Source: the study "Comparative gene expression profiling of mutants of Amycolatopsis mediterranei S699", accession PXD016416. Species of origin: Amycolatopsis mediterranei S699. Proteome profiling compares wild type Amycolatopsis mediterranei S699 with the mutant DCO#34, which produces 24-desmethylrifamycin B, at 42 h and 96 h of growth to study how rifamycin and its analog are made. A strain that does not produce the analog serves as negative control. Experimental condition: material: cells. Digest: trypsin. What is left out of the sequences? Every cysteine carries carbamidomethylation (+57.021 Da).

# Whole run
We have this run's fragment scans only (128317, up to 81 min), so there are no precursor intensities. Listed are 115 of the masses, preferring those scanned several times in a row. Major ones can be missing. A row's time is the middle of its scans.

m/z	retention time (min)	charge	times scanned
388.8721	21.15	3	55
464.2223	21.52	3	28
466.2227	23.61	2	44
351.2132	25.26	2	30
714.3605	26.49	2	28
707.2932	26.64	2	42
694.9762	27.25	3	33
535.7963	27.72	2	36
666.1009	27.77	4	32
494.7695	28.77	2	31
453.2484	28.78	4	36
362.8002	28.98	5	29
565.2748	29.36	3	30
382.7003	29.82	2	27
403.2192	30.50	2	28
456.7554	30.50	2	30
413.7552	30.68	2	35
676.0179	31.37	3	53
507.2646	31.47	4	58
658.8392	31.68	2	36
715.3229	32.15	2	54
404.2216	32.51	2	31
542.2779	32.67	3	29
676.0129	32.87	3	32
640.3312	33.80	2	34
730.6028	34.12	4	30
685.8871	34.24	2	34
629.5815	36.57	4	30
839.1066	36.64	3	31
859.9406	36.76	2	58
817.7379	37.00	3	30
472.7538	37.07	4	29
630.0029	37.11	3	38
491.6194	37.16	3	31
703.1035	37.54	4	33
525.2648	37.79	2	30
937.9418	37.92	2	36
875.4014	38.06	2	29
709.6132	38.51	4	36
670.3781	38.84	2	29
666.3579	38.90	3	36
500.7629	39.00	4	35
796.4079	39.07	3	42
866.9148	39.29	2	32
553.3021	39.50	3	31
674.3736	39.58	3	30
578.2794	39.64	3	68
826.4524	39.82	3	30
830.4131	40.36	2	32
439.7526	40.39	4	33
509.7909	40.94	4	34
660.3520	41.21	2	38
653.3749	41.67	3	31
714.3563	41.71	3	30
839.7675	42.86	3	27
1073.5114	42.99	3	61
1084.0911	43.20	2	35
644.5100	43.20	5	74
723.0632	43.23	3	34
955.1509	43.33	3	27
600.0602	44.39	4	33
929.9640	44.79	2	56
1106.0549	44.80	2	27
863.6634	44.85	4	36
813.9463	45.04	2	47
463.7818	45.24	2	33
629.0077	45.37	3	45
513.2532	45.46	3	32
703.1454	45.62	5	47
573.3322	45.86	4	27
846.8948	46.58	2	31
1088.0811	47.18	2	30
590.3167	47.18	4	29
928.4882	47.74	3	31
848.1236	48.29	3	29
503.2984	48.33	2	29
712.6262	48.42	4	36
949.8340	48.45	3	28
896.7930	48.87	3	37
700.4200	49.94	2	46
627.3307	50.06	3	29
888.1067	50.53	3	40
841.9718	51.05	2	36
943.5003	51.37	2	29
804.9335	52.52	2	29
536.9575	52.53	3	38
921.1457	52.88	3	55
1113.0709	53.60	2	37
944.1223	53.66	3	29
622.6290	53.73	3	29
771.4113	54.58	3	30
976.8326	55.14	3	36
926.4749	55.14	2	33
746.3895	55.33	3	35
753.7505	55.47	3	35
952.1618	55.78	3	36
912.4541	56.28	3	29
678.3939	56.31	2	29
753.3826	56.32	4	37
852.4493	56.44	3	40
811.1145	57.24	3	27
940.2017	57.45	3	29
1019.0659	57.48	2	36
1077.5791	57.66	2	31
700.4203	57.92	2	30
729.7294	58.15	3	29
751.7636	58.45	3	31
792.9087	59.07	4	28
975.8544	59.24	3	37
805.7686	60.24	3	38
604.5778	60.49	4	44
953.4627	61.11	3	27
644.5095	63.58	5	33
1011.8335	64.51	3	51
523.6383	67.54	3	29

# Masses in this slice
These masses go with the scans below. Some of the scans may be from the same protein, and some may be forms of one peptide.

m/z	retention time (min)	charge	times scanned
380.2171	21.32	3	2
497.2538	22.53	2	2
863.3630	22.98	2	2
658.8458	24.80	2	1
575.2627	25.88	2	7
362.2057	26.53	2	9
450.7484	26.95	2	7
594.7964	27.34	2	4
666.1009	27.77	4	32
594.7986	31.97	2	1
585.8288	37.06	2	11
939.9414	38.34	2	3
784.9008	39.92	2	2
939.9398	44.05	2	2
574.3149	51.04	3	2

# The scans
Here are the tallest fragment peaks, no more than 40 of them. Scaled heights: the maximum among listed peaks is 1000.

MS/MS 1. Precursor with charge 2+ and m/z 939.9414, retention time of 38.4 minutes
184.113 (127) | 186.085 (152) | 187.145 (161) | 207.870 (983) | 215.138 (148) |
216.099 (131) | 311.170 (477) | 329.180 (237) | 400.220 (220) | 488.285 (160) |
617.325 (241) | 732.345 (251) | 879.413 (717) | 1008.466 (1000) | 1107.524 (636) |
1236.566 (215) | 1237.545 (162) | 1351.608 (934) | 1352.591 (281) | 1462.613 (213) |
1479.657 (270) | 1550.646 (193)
Ranked matches:
1) LTNAQDEVEFDENNIK | 0.99
Protein: Penicillin binding protein (RAM_47625, A0A9R0PB82)
What each peak is:
184.113 (127) = unknown | 186.085 (152) = int. NA | 187.145 (161) = a2 | 207.870 (983) = unknown | 215.138 (148) = b2 |
216.099 (131) = int. TN | 311.170 (477) = b3-18 | 329.180 (237) = b3 | 400.220 (220) = b4 | 488.285 (160) = y4 |
617.325 (241) = y5 | 732.345 (251) = y6 | 879.413 (717) = y7 | 1008.466 (1000) = y8 | 1107.524 (636) = y9 |
1236.566 (215) = y10 | 1237.545 (162) = unknown | 1351.608 (934) = y11 | 1352.591 (281) = unknown | 1462.613 (213) = y12-17 |
1479.657 (270) = y12 | 1550.646 (193) = unknown

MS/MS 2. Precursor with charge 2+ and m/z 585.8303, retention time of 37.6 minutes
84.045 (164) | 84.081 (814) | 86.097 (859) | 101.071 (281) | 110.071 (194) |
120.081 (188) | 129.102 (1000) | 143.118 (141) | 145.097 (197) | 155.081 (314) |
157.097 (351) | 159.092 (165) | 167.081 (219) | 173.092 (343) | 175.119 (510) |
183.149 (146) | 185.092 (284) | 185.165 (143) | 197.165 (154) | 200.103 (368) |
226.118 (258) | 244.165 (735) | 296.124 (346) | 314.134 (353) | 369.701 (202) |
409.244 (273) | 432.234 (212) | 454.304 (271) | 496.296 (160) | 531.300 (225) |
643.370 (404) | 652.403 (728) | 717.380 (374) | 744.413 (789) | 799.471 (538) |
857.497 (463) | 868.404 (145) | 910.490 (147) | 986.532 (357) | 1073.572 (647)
Ranked matches:
1) ATAQFPTPIPK | 0.99
Protein: Penicillin binding protein (RAM_47625, A0A9R0PB82)
What each peak is:
84.045 (164) = immonium Q-17 | 84.081 (814) = immonium K-17 | 86.097 (859) = immonium L/I | 101.071 (281) = immonium Q | 110.071 (194) = unknown |
120.081 (188) = immonium F | 129.102 (1000) = y1-18 | 143.118 (141) = unknown | 145.097 (197) = a2 | 155.081 (314) = b2-18 |
157.097 (351) = unknown | 159.092 (165) = unknown | 167.081 (219) = unknown | 173.092 (343) = b2 | 175.119 (510) = unknown |
183.149 (146) = unknown | 185.092 (284) = unknown | 185.165 (143) = unknown | 197.165 (154) = unknown | 200.103 (368) = unknown |
226.118 (258) = b3-18 | 244.165 (735) = y2 | 296.124 (346) = unknown | 314.134 (353) = unknown | 369.701 (202) = unknown |
409.244 (273) = int. PTPI | 432.234 (212) = unknown | 454.304 (271) = y4 | 496.296 (160) = unknown | 531.300 (225) = unknown |
643.370 (404) = unknown | 652.403 (728) = y6 | 717.380 (374) = unknown | 744.413 (789) = unknown | 799.471 (538) = y7 |
857.497 (463) = unknown | 868.404 (145) = unknown | 910.490 (147) = unknown | 986.532 (357) = unknown | 1073.572 (647) = unknown

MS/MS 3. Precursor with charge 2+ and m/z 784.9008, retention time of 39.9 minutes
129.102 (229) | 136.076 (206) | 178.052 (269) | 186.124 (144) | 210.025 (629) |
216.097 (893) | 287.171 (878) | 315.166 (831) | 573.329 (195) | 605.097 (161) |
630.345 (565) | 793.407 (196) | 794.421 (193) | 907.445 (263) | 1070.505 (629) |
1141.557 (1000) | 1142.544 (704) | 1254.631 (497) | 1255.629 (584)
Ranked matches:
1) TGGVLAYNYGPETVK | 0.99
Protein: Penicillin binding protein (RAM_47625, A0A9R0PB82)
What each peak is:
129.102 (229) = y1-18 | 136.076 (206) = immonium Y | 178.052 (269) = unknown | 186.124 (144) = unknown | 210.025 (629) = unknown |
216.097 (893) = b3 | 287.171 (878) = a4 | 315.166 (831) = b4 | 573.329 (195) = y5 | 605.097 (161) = unknown |
630.345 (565) = y6 | 793.407 (196) = y7 | 794.421 (193) = unknown | 907.445 (263) = y8 | 1070.505 (629) = y9 |
1141.557 (1000) = y10 | 1142.544 (704) = unknown | 1254.631 (497) = y11 | 1255.629 (584) = y11 13C

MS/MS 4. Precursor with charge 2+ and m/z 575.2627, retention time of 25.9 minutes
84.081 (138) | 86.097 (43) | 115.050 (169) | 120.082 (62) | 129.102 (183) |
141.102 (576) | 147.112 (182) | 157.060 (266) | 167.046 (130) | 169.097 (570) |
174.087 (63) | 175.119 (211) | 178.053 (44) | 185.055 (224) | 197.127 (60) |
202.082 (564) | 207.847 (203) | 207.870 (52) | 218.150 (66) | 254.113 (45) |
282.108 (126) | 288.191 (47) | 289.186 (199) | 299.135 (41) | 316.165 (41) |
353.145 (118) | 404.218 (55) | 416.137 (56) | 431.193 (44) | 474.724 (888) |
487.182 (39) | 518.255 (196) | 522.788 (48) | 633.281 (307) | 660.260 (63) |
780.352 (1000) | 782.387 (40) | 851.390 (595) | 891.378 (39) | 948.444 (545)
Ranked matches:
1) SNPAFDNDAAK | 0.99
Protein: Penicillin binding protein (RAM_47625, A0A9R0PB82)
What each peak is:
84.081 (138) = immonium K-17 | 86.097 (43) = unknown | 115.050 (169) = unknown | 120.082 (62) = immonium F | 129.102 (183) = y1-18 |
141.102 (576) = int. PA-28 | 147.112 (182) = y1 | 157.060 (266) = unknown | 167.046 (130) = unknown | 169.097 (570) = int. PA |
174.087 (63) = a2 | 175.119 (211) = unknown | 178.053 (44) = unknown | 185.055 (224) = b2-17 | 197.127 (60) = unknown |
202.082 (564) = b2 | 207.847 (203) = unknown | 207.870 (52) = unknown | 218.150 (66) = y2 | 254.113 (45) = unknown |
282.108 (126) = b3-17 | 288.191 (47) = unknown | 289.186 (199) = y3 | 299.135 (41) = b3 | 316.165 (41) = int. PAF |
353.145 (118) = b4-17 | 404.218 (55) = y4 | 416.137 (56) = int. DNDA | 431.193 (44) = int. PAFD | 474.724 (888) = y9(2+) |
487.182 (39) = unknown | 518.255 (196) = y5 | 522.788 (48) = unknown | 633.281 (307) = y6 | 660.260 (63) = int. PAFDND |
780.352 (1000) = y7 | 782.387 (40) = unknown | 851.390 (595) = y8 | 891.378 (39) = unknown | 948.444 (545) = y9

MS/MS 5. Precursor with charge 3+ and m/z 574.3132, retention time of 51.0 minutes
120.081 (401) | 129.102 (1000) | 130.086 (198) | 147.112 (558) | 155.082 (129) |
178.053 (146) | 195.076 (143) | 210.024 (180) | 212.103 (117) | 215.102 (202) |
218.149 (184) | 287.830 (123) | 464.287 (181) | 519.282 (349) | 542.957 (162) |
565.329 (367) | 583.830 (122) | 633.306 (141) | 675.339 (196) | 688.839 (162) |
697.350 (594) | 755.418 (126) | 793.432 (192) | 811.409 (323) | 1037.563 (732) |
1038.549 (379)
Ranked matches:
1) NPGSSIKPFDLTGFLK | 0.90
Protein: Penicillin binding protein (RAM_47625, A0A9R0PB82)
What each peak is:
120.081 (401) = immonium F | 129.102 (1000) = y1-18 | 130.086 (198) = y1-17 | 147.112 (558) = y1 | 155.082 (129) = int. PG |
178.053 (146) = unknown | 195.076 (143) = b2-17 | 210.024 (180) = unknown | 212.103 (117) = b2 | 215.102 (202) = unknown |
218.149 (184) = unknown | 287.830 (123) = unknown | 464.287 (181) = y4 | 519.282 (349) = y9(2+) | 542.957 (162) = unknown |
565.329 (367) = y5 | 583.830 (122) = unknown | 633.306 (141) = unknown | 675.339 (196) = unknown | 688.839 (162) = unknown |
697.350 (594) = unknown | 755.418 (126) = y14(2+) | 793.432 (192) = y7 | 811.409 (323) = unknown | 1037.563 (732) = y9 |
1038.549 (379) = unknown

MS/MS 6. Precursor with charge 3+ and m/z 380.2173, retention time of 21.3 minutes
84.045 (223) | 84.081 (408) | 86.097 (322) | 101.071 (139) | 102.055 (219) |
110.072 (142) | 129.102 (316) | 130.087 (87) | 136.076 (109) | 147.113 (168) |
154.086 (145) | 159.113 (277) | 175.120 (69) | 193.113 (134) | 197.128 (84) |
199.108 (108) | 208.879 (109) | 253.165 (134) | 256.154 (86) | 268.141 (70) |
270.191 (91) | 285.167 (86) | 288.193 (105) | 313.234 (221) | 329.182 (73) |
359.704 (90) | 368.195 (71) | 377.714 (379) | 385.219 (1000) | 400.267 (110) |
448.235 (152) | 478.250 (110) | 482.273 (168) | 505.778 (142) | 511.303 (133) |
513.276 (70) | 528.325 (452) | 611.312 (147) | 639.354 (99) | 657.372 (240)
Ranked matches:
1) LRDPEQRPK | 0.99
Protein: TetR family transcriptional regulator (RAM_47280, A0A9R0UEU1)
What each peak is:
84.045 (223) = immonium E-18 | 84.081 (408) = immonium K-17 | 86.097 (322) = immonium L/I | 101.071 (139) = immonium Q | 102.055 (219) = immonium E |
110.072 (142) = unknown | 129.102 (316) = y1-18 | 130.087 (87) = y1-17 | 136.076 (109) = unknown | 147.113 (168) = y1 |
154.086 (145) = unknown | 159.113 (277) = unknown | 175.120 (69) = unknown | 193.113 (134) = b3(2+) | 197.128 (84) = unknown |
199.108 (108) = unknown | 208.879 (109) = unknown | 253.165 (134) = b2-17 | 256.154 (86) = y4-17(2+) | 268.141 (70) = unknown |
270.191 (91) = b2 | 285.167 (86) = int. QR | 288.193 (105) = unknown | 313.234 (221) = unknown | 329.182 (73) = y5(2+) |
359.704 (90) = unknown | 368.195 (71) = b3-17 | 377.714 (379) = y6(2+) | 385.219 (1000) = b3 | 400.267 (110) = y3 |
448.235 (152) = b7(2+) | 478.250 (110) = unknown | 482.273 (168) = b4 | 505.778 (142) = unknown | 511.303 (133) = y4-17 |
513.276 (70) = y8(2+) | 528.325 (452) = y4 | 611.312 (147) = b5 | 639.354 (99) = y5-18 | 657.372 (240) = y5

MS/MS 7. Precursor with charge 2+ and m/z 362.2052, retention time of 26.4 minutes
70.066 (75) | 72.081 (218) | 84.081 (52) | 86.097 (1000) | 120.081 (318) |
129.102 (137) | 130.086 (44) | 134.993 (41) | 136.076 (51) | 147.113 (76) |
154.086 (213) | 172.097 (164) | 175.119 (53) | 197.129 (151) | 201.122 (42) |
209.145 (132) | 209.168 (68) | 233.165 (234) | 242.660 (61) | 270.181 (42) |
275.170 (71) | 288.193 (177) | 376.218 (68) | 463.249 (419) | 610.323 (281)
Ranked matches:
1) LFSTGAK | 0.99
Protein: Penicillin binding protein (RAM_47625, A0A9R0PB82)
What each peak is:
70.066 (75) = unknown | 72.081 (218) = unknown | 84.081 (52) = immonium K-17 | 86.097 (1000) = immonium L/I | 120.081 (318) = immonium F |
129.102 (137) = y1-18 | 130.086 (44) = y1-17 | 134.993 (41) = unknown | 136.076 (51) = unknown | 147.113 (76) = y1 |
154.086 (213) = unknown | 172.097 (164) = unknown | 175.119 (53) = unknown | 197.129 (151) = unknown | 201.122 (42) = y2-17 |
209.145 (132) = unknown | 209.168 (68) = unknown | 233.165 (234) = a2 | 242.660 (61) = unknown | 270.181 (42) = unknown |
275.170 (71) = y3 | 288.193 (177) = unknown | 376.218 (68) = y4 | 463.249 (419) = y5 | 610.323 (281) = y6

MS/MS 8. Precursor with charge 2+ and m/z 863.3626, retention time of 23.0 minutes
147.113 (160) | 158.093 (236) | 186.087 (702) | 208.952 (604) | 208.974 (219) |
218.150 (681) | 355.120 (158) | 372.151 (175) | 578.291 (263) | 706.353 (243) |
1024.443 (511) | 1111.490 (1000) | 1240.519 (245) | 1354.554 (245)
Ranked matches:
1) NAGENESCGTQCTVAK | 0.99
Protein: Penicillin binding protein (RAM_47625, A0A9R0PB82)
What each peak is:
147.113 (160) = y1 | 158.093 (236) = a2 | 186.087 (702) = b2 | 208.952 (604) = unknown | 208.974 (219) = unknown |
218.150 (681) = y2 | 355.120 (158) = b4-17 | 372.151 (175) = b4 | 578.291 (263) = y5 | 706.353 (243) = y6 |
1024.443 (511) = y9 | 1111.490 (1000) = y10 | 1240.519 (245) = y11 | 1354.554 (245) = y12

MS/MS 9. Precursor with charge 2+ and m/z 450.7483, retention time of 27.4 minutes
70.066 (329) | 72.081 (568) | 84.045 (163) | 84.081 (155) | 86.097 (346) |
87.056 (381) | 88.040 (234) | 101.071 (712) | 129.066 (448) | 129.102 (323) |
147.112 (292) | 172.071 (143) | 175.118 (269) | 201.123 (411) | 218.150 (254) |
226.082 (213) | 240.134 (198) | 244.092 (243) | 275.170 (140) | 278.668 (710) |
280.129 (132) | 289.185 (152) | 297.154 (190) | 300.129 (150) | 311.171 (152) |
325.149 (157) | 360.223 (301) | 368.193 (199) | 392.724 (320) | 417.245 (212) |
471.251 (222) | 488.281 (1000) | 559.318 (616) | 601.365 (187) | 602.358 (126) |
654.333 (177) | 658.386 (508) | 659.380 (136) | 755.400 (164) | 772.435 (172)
Ranked matches:
1) GANGIQAAAK | 0.99
Protein: Penicillin binding protein (RAM_47625, A0A9R0PB82)
What each peak is:
70.066 (329) = unknown | 72.081 (568) = unknown | 84.045 (163) = immonium Q-17 | 84.081 (155) = immonium K-17 | 86.097 (346) = immonium L/I |
87.056 (381) = immonium N | 88.040 (234) = unknown | 101.071 (712) = a2 | 129.066 (448) = b2 | 129.102 (323) = y1-18 |
147.112 (292) = y1 | 172.071 (143) = int. NG | 175.118 (269) = unknown | 201.123 (411) = y2-17 | 218.150 (254) = y2 |
226.082 (213) = b3-17 | 240.134 (198) = unknown | 244.092 (243) = unknown | 275.170 (140) = unknown | 278.668 (710) = unknown |
280.129 (132) = unknown | 289.185 (152) = y3 | 297.154 (190) = unknown | 300.129 (150) = b4 | 311.171 (152) = unknown |
325.149 (157) = unknown | 360.223 (301) = y4 | 368.193 (199) = unknown | 392.724 (320) = unknown | 417.245 (212) = unknown |
471.251 (222) = y5-17 | 488.281 (1000) = y5 | 559.318 (616) = unknown | 601.365 (187) = y6 | 602.358 (126) = unknown |
654.333 (177) = unknown | 658.386 (508) = y7 | 659.380 (136) = unknown | 755.400 (164) = y8-17 | 772.435 (172) = y8

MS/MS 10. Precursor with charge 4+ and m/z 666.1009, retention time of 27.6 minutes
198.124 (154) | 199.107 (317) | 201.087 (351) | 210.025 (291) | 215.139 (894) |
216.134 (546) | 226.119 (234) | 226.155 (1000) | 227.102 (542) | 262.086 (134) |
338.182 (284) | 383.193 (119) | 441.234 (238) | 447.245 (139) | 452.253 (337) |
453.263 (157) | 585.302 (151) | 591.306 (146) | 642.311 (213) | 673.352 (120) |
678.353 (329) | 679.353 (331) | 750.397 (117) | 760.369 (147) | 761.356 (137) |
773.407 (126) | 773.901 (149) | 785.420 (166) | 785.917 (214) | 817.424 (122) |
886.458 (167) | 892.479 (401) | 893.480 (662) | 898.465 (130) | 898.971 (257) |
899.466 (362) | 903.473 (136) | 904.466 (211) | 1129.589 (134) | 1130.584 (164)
Ranked matches: not identified

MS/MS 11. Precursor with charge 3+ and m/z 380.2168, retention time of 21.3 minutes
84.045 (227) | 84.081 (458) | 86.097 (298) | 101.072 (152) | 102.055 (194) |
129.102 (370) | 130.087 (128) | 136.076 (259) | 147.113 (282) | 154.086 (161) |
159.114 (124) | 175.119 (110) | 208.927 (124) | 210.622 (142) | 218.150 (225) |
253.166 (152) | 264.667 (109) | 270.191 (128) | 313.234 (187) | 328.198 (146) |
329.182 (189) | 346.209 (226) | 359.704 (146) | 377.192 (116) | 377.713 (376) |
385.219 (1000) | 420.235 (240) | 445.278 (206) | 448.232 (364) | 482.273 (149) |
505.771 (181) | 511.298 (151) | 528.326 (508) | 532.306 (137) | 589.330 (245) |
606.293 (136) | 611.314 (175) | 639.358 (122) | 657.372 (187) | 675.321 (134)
Same precursor as scan 6 and at about the same time. The peaks in common include scan 6's b4, b5, b7(2+), y1, y4, y5, y5(2+) and y6(2+).
Ranked matches:
1) LRDPEQRPK | 0.99
Protein: TetR family transcriptional regulator (RAM_47280, A0A9R0UEU1)
What each peak is:
84.045 (227) = immonium E-18 | 84.081 (458) = immonium K-17 | 86.097 (298) = immonium L/I | 101.072 (152) = immonium Q | 102.055 (194) = immonium E |
129.102 (370) = y1-18 | 130.087 (128) = y1-17 | 136.076 (259) = unknown | 147.113 (282) = y1 | 154.086 (161) = unknown |
159.114 (124) = unknown | 175.119 (110) = unknown | 208.927 (124) = unknown | 210.622 (142) = unknown | 218.150 (225) = unknown |
253.166 (152) = b2-17 | 264.667 (109) = y4(2+) | 270.191 (128) = b2 | 313.234 (187) = unknown | 328.198 (146) = unknown |
329.182 (189) = y5(2+) | 346.209 (226) = unknown | 359.704 (146) = unknown | 377.192 (116) = unknown | 377.713 (376) = y6(2+) |
385.219 (1000) = b3 | 420.235 (240) = unknown | 445.278 (206) = unknown | 448.232 (364) = b7(2+) | 482.273 (149) = b4 |
505.771 (181) = unknown | 511.298 (151) = y4-17 | 528.326 (508) = y4 | 532.306 (137) = unknown | 589.330 (245) = unknown |
606.293 (136) = unknown | 611.314 (175) = b5 | 639.358 (122) = y5-18 | 657.372 (187) = y5 | 675.321 (134) = unknown
Probable second peptide in the scan: YRGATGSVQAK, 3+, precursor 379.87. Ions: y2 218.15, y3 346.21, b3 377.19, y4 445.28, y5 532.31, y6 589.33

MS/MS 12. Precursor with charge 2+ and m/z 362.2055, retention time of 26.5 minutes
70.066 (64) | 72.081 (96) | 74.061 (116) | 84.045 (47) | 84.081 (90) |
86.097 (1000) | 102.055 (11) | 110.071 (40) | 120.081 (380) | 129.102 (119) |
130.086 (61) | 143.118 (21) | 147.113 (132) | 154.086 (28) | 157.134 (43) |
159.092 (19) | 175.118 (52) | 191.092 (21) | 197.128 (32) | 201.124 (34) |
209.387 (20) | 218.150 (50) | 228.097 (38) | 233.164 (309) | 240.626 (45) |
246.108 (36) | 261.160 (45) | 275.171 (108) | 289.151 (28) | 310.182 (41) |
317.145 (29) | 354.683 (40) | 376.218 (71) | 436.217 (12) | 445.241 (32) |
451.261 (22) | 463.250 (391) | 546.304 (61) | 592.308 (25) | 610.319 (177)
Same precursor as scan 7 and at about the same time. Shared peaks include scan 7's y1, y3, y4, y5 and y6.
Ranked matches:
1) LFSTGAK | 0.99
Protein: Penicillin binding protein (RAM_47625, A0A9R0PB82)
What each peak is:
70.066 (64) = unknown | 72.081 (96) = unknown | 74.061 (116) = immonium T | 84.045 (47) = unknown | 84.081 (90) = immonium K-17 |
86.097 (1000) = immonium L/I | 102.055 (11) = unknown | 110.071 (40) = unknown | 120.081 (380) = immonium F | 129.102 (119) = y1-18 |
130.086 (61) = y1-17 | 143.118 (21) = unknown | 147.113 (132) = y1 | 154.086 (28) = unknown | 157.134 (43) = unknown |
159.092 (19) = unknown | 175.118 (52) = unknown | 191.092 (21) = unknown | 197.128 (32) = unknown | 201.124 (34) = y2-17 |
209.387 (20) = unknown | 218.150 (50) = y2 | 228.097 (38) = int. STG-18 | 233.164 (309) = a2 | 240.626 (45) = unknown |
246.108 (36) = int. STG | 261.160 (45) = b2 | 275.171 (108) = y3 | 289.151 (28) = unknown | 310.182 (41) = unknown |
317.145 (29) = int. STGA | 354.683 (40) = unknown | 376.218 (71) = y4 | 436.217 (12) = unknown | 445.241 (32) = y5-18 |
451.261 (22) = unknown | 463.250 (391) = y5 | 546.304 (61) = unknown | 592.308 (25) = y6-18 | 610.319 (177) = y6

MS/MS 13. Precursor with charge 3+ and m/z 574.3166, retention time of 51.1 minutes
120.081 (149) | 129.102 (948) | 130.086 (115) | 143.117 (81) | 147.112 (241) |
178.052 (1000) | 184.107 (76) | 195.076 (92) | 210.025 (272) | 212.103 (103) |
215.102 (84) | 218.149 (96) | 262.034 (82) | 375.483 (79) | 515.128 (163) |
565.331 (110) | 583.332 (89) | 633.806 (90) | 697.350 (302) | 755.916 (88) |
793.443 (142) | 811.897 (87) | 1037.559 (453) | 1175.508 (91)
The same precursor as scan 5 and at about the same time. Shared peaks include that scan's b2, y1, y5, y7 and y9.
Ranked matches:
1) NPGSSIKPFDLTGFLK | 0.90
Protein: Penicillin binding protein (RAM_47625, A0A9R0PB82)
What each peak is:
120.081 (149) = immonium F | 129.102 (948) = y1-18 | 130.086 (115) = y1-17 | 143.117 (81) = unknown | 147.112 (241) = y1 |
178.052 (1000) = unknown | 184.107 (76) = a2 | 195.076 (92) = b2-17 | 210.025 (272) = unknown | 212.103 (103) = b2 |
215.102 (84) = unknown | 218.149 (96) = unknown | 262.034 (82) = unknown | 375.483 (79) = unknown | 515.128 (163) = unknown |
565.331 (110) = y5 | 583.332 (89) = y10(2+) | 633.806 (90) = unknown | 697.350 (302) = unknown | 755.916 (88) = unknown |
793.443 (142) = y7 | 811.897 (87) = unknown | 1037.559 (453) = y9 | 1175.508 (91) = unknown

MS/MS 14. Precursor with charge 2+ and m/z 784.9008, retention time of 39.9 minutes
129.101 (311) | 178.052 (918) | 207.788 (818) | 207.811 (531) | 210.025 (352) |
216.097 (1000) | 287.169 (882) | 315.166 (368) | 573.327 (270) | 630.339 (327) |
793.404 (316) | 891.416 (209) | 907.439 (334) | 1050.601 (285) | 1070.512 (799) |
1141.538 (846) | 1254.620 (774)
The same precursor as scan 3 and at about the same time. Shared peaks include scan 3's b4, y5, y6, y7, y8, y9, y10 and y11.
Ranked matches:
1) TGGVLAYNYGPETVK | 0.99
Protein: Penicillin binding protein (RAM_47625, A0A9R0PB82)
What each peak is:
129.101 (311) = y1-18 | 178.052 (918) = unknown | 207.788 (818) = unknown | 207.811 (531) = unknown | 210.025 (352) = unknown |
216.097 (1000) = b3 | 287.169 (882) = a4 | 315.166 (368) = b4 | 573.327 (270) = y5 | 630.339 (327) = y6 |
793.404 (316) = y7 | 891.416 (209) = unknown | 907.439 (334) = y8 | 1050.601 (285) = unknown | 1070.512 (799) = y9 |
1141.538 (846) = y10 | 1254.620 (774) = y11

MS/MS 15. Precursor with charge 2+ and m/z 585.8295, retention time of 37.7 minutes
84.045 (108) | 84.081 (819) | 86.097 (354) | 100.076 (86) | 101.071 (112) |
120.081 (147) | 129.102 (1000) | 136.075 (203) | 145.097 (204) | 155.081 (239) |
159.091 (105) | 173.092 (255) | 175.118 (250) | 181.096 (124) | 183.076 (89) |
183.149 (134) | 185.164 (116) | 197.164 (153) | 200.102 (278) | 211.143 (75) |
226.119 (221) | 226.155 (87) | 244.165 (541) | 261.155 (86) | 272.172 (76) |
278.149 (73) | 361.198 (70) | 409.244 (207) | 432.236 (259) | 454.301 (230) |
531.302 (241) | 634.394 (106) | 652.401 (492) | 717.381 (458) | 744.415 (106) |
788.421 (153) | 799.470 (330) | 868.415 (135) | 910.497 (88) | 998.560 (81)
Same precursor as scan 2 and at about the same time. Recurring here: scan 2's b2, y2, y4, y6 and y7.
Ranked matches:
1) ATAQFPTPIPK | 0.99
Protein: Penicillin binding protein (RAM_47625, A0A9R0PB82)
What each peak is:
84.045 (108) = immonium Q-17 | 84.081 (819) = immonium K-17 | 86.097 (354) = immonium L/I | 100.076 (86) = unknown | 101.071 (112) = immonium Q |
120.081 (147) = immonium F | 129.102 (1000) = y1-18 | 136.075 (203) = unknown | 145.097 (204) = a2 | 155.081 (239) = b2-18 |
159.091 (105) = unknown | 173.092 (255) = b2 | 175.118 (250) = unknown | 181.096 (124) = unknown | 183.076 (89) = unknown |
183.149 (134) = unknown | 185.164 (116) = unknown | 197.164 (153) = unknown | 200.102 (278) = unknown | 211.143 (75) = unknown |
226.119 (221) = b3-18 | 226.155 (87) = y2-18 | 244.165 (541) = y2 | 261.155 (86) = unknown | 272.172 (76) = unknown |
278.149 (73) = unknown | 361.198 (70) = unknown | 409.244 (207) = int. PTPI | 432.236 (259) = unknown | 454.301 (230) = y4 |
531.302 (241) = unknown | 634.394 (106) = y6-18 | 652.401 (492) = y6 | 717.381 (458) = unknown | 744.415 (106) = unknown |
788.421 (153) = unknown | 799.470 (330) = y7 | 868.415 (135) = unknown | 910.497 (88) = y8-17 | 998.560 (81) = y9

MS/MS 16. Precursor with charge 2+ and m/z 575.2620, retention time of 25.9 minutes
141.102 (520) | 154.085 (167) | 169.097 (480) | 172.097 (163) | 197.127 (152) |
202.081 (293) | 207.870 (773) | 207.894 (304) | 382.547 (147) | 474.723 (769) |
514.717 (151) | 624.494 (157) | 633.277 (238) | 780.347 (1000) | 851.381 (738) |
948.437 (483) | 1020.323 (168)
The same precursor as scan 4 and at about the same time. Shared peaks include scan 4's b2, y6, y7, y8, y9 and y9(2+).
Ranked matches:
1) SNPAFDNDAAK | 0.90
Protein: Penicillin binding protein (RAM_47625, A0A9R0PB82)
What each peak is:
141.102 (520) = int. PA-28 | 154.085 (167) = unknown | 169.097 (480) = int. PA | 172.097 (163) = unknown | 197.127 (152) = unknown |
202.081 (293) = b2 | 207.870 (773) = unknown | 207.894 (304) = unknown | 382.547 (147) = unknown | 474.723 (769) = y9(2+) |
514.717 (151) = unknown | 624.494 (157) = unknown | 633.277 (238) = y6 | 780.347 (1000) = y7 | 851.381 (738) = y8 |
948.437 (483) = y9 | 1020.323 (168) = unknown

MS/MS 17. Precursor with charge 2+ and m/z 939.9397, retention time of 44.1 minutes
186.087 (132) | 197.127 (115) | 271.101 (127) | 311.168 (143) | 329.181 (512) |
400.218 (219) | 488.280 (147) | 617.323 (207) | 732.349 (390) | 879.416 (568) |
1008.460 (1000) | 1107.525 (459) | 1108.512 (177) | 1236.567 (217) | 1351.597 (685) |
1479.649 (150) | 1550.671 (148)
Same precursor as scan 1, but 6 min later. Shared peaks include scan 1's y5, y6, y7, y8, y9, y10, y11 and y12.
Ranked matches:
1) LTNAQDEVEFDENNIK | 0.99
Protein: Penicillin binding protein (RAM_47625, A0A9R0PB82)
What each peak is:
186.087 (132) = int. NA | 197.127 (115) = b2-18 | 271.101 (127) = unknown | 311.168 (143) = b3-18 | 329.181 (512) = b3 |
400.218 (219) = b4 | 488.280 (147) = y4 | 617.323 (207) = y5 | 732.349 (390) = y6 | 879.416 (568) = y7 |
1008.460 (1000) = y8 | 1107.525 (459) = y9 | 1108.512 (177) = unknown | 1236.567 (217) = y10 | 1351.597 (685) = y11 |
1479.649 (150) = y12 | 1550.671 (148) = unknown

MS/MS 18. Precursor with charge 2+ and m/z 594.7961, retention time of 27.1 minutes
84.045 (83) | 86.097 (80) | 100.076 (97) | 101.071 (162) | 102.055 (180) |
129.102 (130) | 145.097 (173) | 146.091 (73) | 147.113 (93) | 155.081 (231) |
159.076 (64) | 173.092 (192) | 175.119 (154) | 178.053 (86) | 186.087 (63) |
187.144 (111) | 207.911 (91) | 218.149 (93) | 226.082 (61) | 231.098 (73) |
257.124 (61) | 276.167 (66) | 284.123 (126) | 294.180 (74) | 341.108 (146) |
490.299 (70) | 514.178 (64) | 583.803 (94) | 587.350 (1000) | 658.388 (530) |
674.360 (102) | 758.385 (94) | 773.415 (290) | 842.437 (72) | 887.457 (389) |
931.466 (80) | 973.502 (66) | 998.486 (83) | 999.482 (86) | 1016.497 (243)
Ranked matches:
1) ATENDAPTLTR | 0.99
Protein: Penicillin binding protein (RAM_47625, A0A9R0PB82)
What each peak is:
84.045 (83) = immonium E-18 | 86.097 (80) = immonium L/I | 100.076 (97) = unknown | 101.071 (162) = unknown | 102.055 (180) = immonium E |
129.102 (130) = unknown | 145.097 (173) = a2 | 146.091 (73) = unknown | 147.113 (93) = unknown | 155.081 (231) = b2-18 |
159.076 (64) = unknown | 173.092 (192) = b2 | 175.119 (154) = y1 | 178.053 (86) = unknown | 186.087 (63) = unknown |
187.144 (111) = unknown | 207.911 (91) = unknown | 218.149 (93) = unknown | 226.082 (61) = unknown | 231.098 (73) = int. TE |
257.124 (61) = unknown | 276.167 (66) = y2 | 284.123 (126) = b3-18 | 294.180 (74) = y5(2+) | 341.108 (146) = unknown |
490.299 (70) = y4 | 514.178 (64) = b5-17 | 583.803 (94) = unknown | 587.350 (1000) = y5 | 658.388 (530) = y6 |
674.360 (102) = unknown | 758.385 (94) = unknown | 773.415 (290) = y7 | 842.437 (72) = unknown | 887.457 (389) = y8 |
931.466 (80) = unknown | 973.502 (66) = unknown | 998.486 (83) = y9-18 | 999.482 (86) = y9-17 | 1016.497 (243) = y9

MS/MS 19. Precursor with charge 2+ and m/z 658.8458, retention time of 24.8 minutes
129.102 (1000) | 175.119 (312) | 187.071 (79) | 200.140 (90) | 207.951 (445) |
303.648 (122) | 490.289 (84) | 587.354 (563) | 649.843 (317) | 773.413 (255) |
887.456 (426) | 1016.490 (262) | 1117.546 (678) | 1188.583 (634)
Relative to scan 18, this peptide measures about 128.10 Da heavier. Recurring here: that scan's y1, y4, y5, y7, y8 and y9.
Ranked matches:
1) KATENDAPTLTR | 0.99
Protein: Penicillin binding protein (RAM_47625, A0A9R0PB82)
What each peak is:
129.102 (1000) = unknown | 175.119 (312) = y1 | 187.071 (79) = int. DA | 200.140 (90) = b2 | 207.951 (445) = unknown |
303.648 (122) = unknown | 490.289 (84) = y4 | 587.354 (563) = y5 | 649.843 (317) = prec-18(2+) | 773.413 (255) = y7 |
887.456 (426) = y8 | 1016.490 (262) = y9 | 1117.546 (678) = y10 | 1188.583 (634) = y11

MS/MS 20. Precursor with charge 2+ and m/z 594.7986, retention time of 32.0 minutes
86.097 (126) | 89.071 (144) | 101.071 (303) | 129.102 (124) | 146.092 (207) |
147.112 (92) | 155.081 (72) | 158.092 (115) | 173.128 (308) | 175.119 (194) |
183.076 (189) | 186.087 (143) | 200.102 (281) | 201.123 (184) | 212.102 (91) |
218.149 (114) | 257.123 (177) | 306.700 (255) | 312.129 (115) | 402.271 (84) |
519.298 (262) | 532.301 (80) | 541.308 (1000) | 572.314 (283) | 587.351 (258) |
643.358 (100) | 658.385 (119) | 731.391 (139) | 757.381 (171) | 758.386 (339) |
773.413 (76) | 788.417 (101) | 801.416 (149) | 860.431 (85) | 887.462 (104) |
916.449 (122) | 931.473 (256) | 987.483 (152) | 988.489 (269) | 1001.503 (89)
The same precursor as scan 18, but 5 min later. Shared peaks include scan 18's y1, y5, y6, y7 and y8.
Ranked matches:
1) ATENDAPTLTR | 0.90
Protein: Penicillin binding protein (RAM_47625, A0A9R0PB82)
What each peak is:
86.097 (126) = immonium L/I | 89.071 (144) = unknown | 101.071 (303) = unknown | 129.102 (124) = unknown | 146.092 (207) = unknown |
147.112 (92) = unknown | 155.081 (72) = b2-18 | 158.092 (115) = y1-17 | 173.128 (308) = unknown | 175.119 (194) = y1 |
183.076 (189) = unknown | 186.087 (143) = unknown | 200.102 (281) = unknown | 201.123 (184) = unknown | 212.102 (91) = unknown |
218.149 (114) = unknown | 257.123 (177) = unknown | 306.700 (255) = unknown | 312.129 (115) = unknown | 402.271 (84) = unknown |
519.298 (262) = unknown | 532.301 (80) = unknown | 541.308 (1000) = unknown | 572.314 (283) = unknown | 587.351 (258) = y5 |
643.358 (100) = unknown | 658.385 (119) = y6 | 731.391 (139) = unknown | 757.381 (171) = unknown | 758.386 (339) = unknown |
773.413 (76) = y7 | 788.417 (101) = unknown | 801.416 (149) = unknown | 860.431 (85) = unknown | 887.462 (104) = y8 |
916.449 (122) = unknown | 931.473 (256) = unknown | 987.483 (152) = unknown | 988.489 (269) = unknown | 1001.503 (89) = unknown
Probable second peptide in the scan: SLADGTAPAASAR, 2+, precursor 594.30. Ions: b2 201.12, y6 572.31, y9 801.42, y10 916.45, y11 987.48

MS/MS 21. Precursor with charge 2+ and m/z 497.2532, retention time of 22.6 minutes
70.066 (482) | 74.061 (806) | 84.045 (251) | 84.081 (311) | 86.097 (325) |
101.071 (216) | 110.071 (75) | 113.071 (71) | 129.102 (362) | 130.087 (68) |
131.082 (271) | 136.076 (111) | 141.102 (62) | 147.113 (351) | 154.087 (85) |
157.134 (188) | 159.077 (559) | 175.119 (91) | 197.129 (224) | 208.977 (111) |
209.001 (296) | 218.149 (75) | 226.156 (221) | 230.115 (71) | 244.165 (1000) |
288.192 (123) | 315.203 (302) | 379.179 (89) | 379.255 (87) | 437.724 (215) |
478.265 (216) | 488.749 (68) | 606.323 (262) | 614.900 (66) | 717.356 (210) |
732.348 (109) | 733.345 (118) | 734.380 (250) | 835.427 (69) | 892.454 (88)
Ranked matches:
1) TGTQQYAPK | 0.99
Protein: Penicillin binding protein (RAM_47625, A0A9R0PB82)
What each peak is:
70.066 (482) = immonium P | 74.061 (806) = a1 | 84.045 (251) = immonium Q-17 | 84.081 (311) = immonium K-17 | 86.097 (325) = unknown |
101.071 (216) = immonium Q | 110.071 (75) = unknown | 113.071 (71) = unknown | 129.102 (362) = y1-18 | 130.087 (68) = y1-17 |
131.082 (271) = a2 | 136.076 (111) = immonium Y | 141.102 (62) = unknown | 147.113 (351) = y1 | 154.087 (85) = unknown |
157.134 (188) = unknown | 159.077 (559) = b2 | 175.119 (91) = unknown | 197.129 (224) = unknown | 208.977 (111) = unknown |
209.001 (296) = unknown | 218.149 (75) = unknown | 226.156 (221) = y2-18 | 230.115 (71) = int. TQ | 244.165 (1000) = y2 |
288.192 (123) = unknown | 315.203 (302) = y3 | 379.179 (89) = unknown | 379.255 (87) = unknown | 437.724 (215) = y8-18(2+) |
478.265 (216) = y4 | 488.749 (68) = unknown | 606.323 (262) = y5 | 614.900 (66) = unknown | 717.356 (210) = y6-17 |
732.348 (109) = unknown | 733.345 (118) = unknown | 734.380 (250) = y6 | 835.427 (69) = y7 | 892.454 (88) = y8

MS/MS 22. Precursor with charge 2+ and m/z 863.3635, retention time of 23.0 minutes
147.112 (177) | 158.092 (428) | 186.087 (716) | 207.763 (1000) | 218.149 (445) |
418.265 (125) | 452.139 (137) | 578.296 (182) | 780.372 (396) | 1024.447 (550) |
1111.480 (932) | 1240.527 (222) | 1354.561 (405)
Same precursor as scan 8 and at about the same time. The peaks in common include scan 8's b2, y1, y2, y5, y9, y10, y11 and y12.
Ranked matches:
1) NAGENESCGTQCTVAK | 0.99
Protein: Penicillin binding protein (RAM_47625, A0A9R0PB82)
What each peak is:
147.112 (177) = y1 | 158.092 (428) = a2 | 186.087 (716) = b2 | 207.763 (1000) = unknown | 218.149 (445) = y2 |
418.265 (125) = y4 | 452.139 (137) = unknown | 578.296 (182) = y5 | 780.372 (396) = unknown | 1024.447 (550) = y9 |
1111.480 (932) = y10 | 1240.527 (222) = y11 | 1354.561 (405) = y12

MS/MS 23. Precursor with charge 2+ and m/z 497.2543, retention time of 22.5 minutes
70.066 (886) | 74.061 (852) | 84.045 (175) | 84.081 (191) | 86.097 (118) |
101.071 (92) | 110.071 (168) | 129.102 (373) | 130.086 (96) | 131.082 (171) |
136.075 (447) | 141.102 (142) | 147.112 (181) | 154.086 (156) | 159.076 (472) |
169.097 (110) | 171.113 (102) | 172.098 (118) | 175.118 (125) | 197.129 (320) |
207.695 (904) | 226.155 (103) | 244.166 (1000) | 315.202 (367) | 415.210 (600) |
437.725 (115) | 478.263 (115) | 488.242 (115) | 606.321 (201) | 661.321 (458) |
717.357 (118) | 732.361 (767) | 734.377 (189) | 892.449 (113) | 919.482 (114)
Same precursor as scan 21 and at about the same time. Recurring here: scan 21's b2, y1, y2, y3, y4, y5, y6 and y8.
Ranked matches:
1) TGTQQYAPK | 0.99
Protein: Penicillin binding protein (RAM_47625, A0A9R0PB82)
What each peak is:
70.066 (886) = immonium P | 74.061 (852) = a1 | 84.045 (175) = immonium Q-17 | 84.081 (191) = immonium K-17 | 86.097 (118) = unknown |
101.071 (92) = immonium Q | 110.071 (168) = unknown | 129.102 (373) = y1-18 | 130.086 (96) = y1-17 | 131.082 (171) = a2 |
136.075 (447) = immonium Y | 141.102 (142) = int. AP-28 | 147.112 (181) = y1 | 154.086 (156) = unknown | 159.076 (472) = b2 |
169.097 (110) = int. AP | 171.113 (102) = unknown | 172.098 (118) = unknown | 175.118 (125) = unknown | 197.129 (320) = unknown |
207.695 (904) = unknown | 226.155 (103) = y2-18 | 244.166 (1000) = y2 | 315.202 (367) = y3 | 415.210 (600) = unknown |
437.725 (115) = y8-18(2+) | 478.263 (115) = y4 | 488.242 (115) = prec-18(2+) | 606.321 (201) = y5 | 661.321 (458) = unknown |
717.357 (118) = y6-17 | 732.361 (767) = unknown | 734.377 (189) = y6 | 892.449 (113) = y8 | 919.482 (114) = unknown

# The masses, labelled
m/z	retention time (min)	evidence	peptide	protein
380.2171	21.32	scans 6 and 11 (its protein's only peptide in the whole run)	LRDPEQRPK	TetR family transcriptional regulator (A0A9R0UEU1) (rests on one peptide)
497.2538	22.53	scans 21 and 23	TGTQQYAPK	Penicillin binding protein (A0A9R0PB82)
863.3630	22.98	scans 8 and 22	NAGENESCGTQCTVAK	Penicillin binding protein (A0A9R0PB82)
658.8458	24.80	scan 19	KATENDAPTLTR	Penicillin binding protein (A0A9R0PB82)
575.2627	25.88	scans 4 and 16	SNPAFDNDAAK	Penicillin binding protein (A0A9R0PB82)
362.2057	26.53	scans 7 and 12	LFSTGAK	Penicillin binding protein (A0A9R0PB82)
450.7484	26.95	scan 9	GANGIQAAAK	Penicillin binding protein (A0A9R0PB82)
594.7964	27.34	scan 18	ATENDAPTLTR	Penicillin binding protein (A0A9R0PB82)
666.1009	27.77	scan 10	no label	-
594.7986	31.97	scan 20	ATENDAPTLTR	Penicillin binding protein (A0A9R0PB82)
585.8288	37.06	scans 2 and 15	ATAQFPTPIPK	Penicillin binding protein (A0A9R0PB82)
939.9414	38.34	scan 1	LTNAQDEVEFDENNIK	Penicillin binding protein (A0A9R0PB82)
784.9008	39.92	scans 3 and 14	TGGVLAYNYGPETVK	Penicillin binding protein (A0A9R0PB82)
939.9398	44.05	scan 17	LTNAQDEVEFDENNIK	Penicillin binding protein (A0A9R0PB82)
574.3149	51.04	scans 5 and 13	NPGSSIKPFDLTGFLK	Penicillin binding protein (A0A9R0PB82)

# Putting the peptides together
- Scans 1, 2, 3, 4, 5, 7, 8, 9, 12, 13, 14, 15, 16, 17, 18, 19, 20, 21, 22 and 23: 11 peptides of Penicillin binding protein (RAM_47625, A0A9R0PB82). These scans cover residues 299-310, 343-352, 409-419, 452-458, 498-512, 530-545, 571-586, 672-698 and 731-739 of its 891 residues.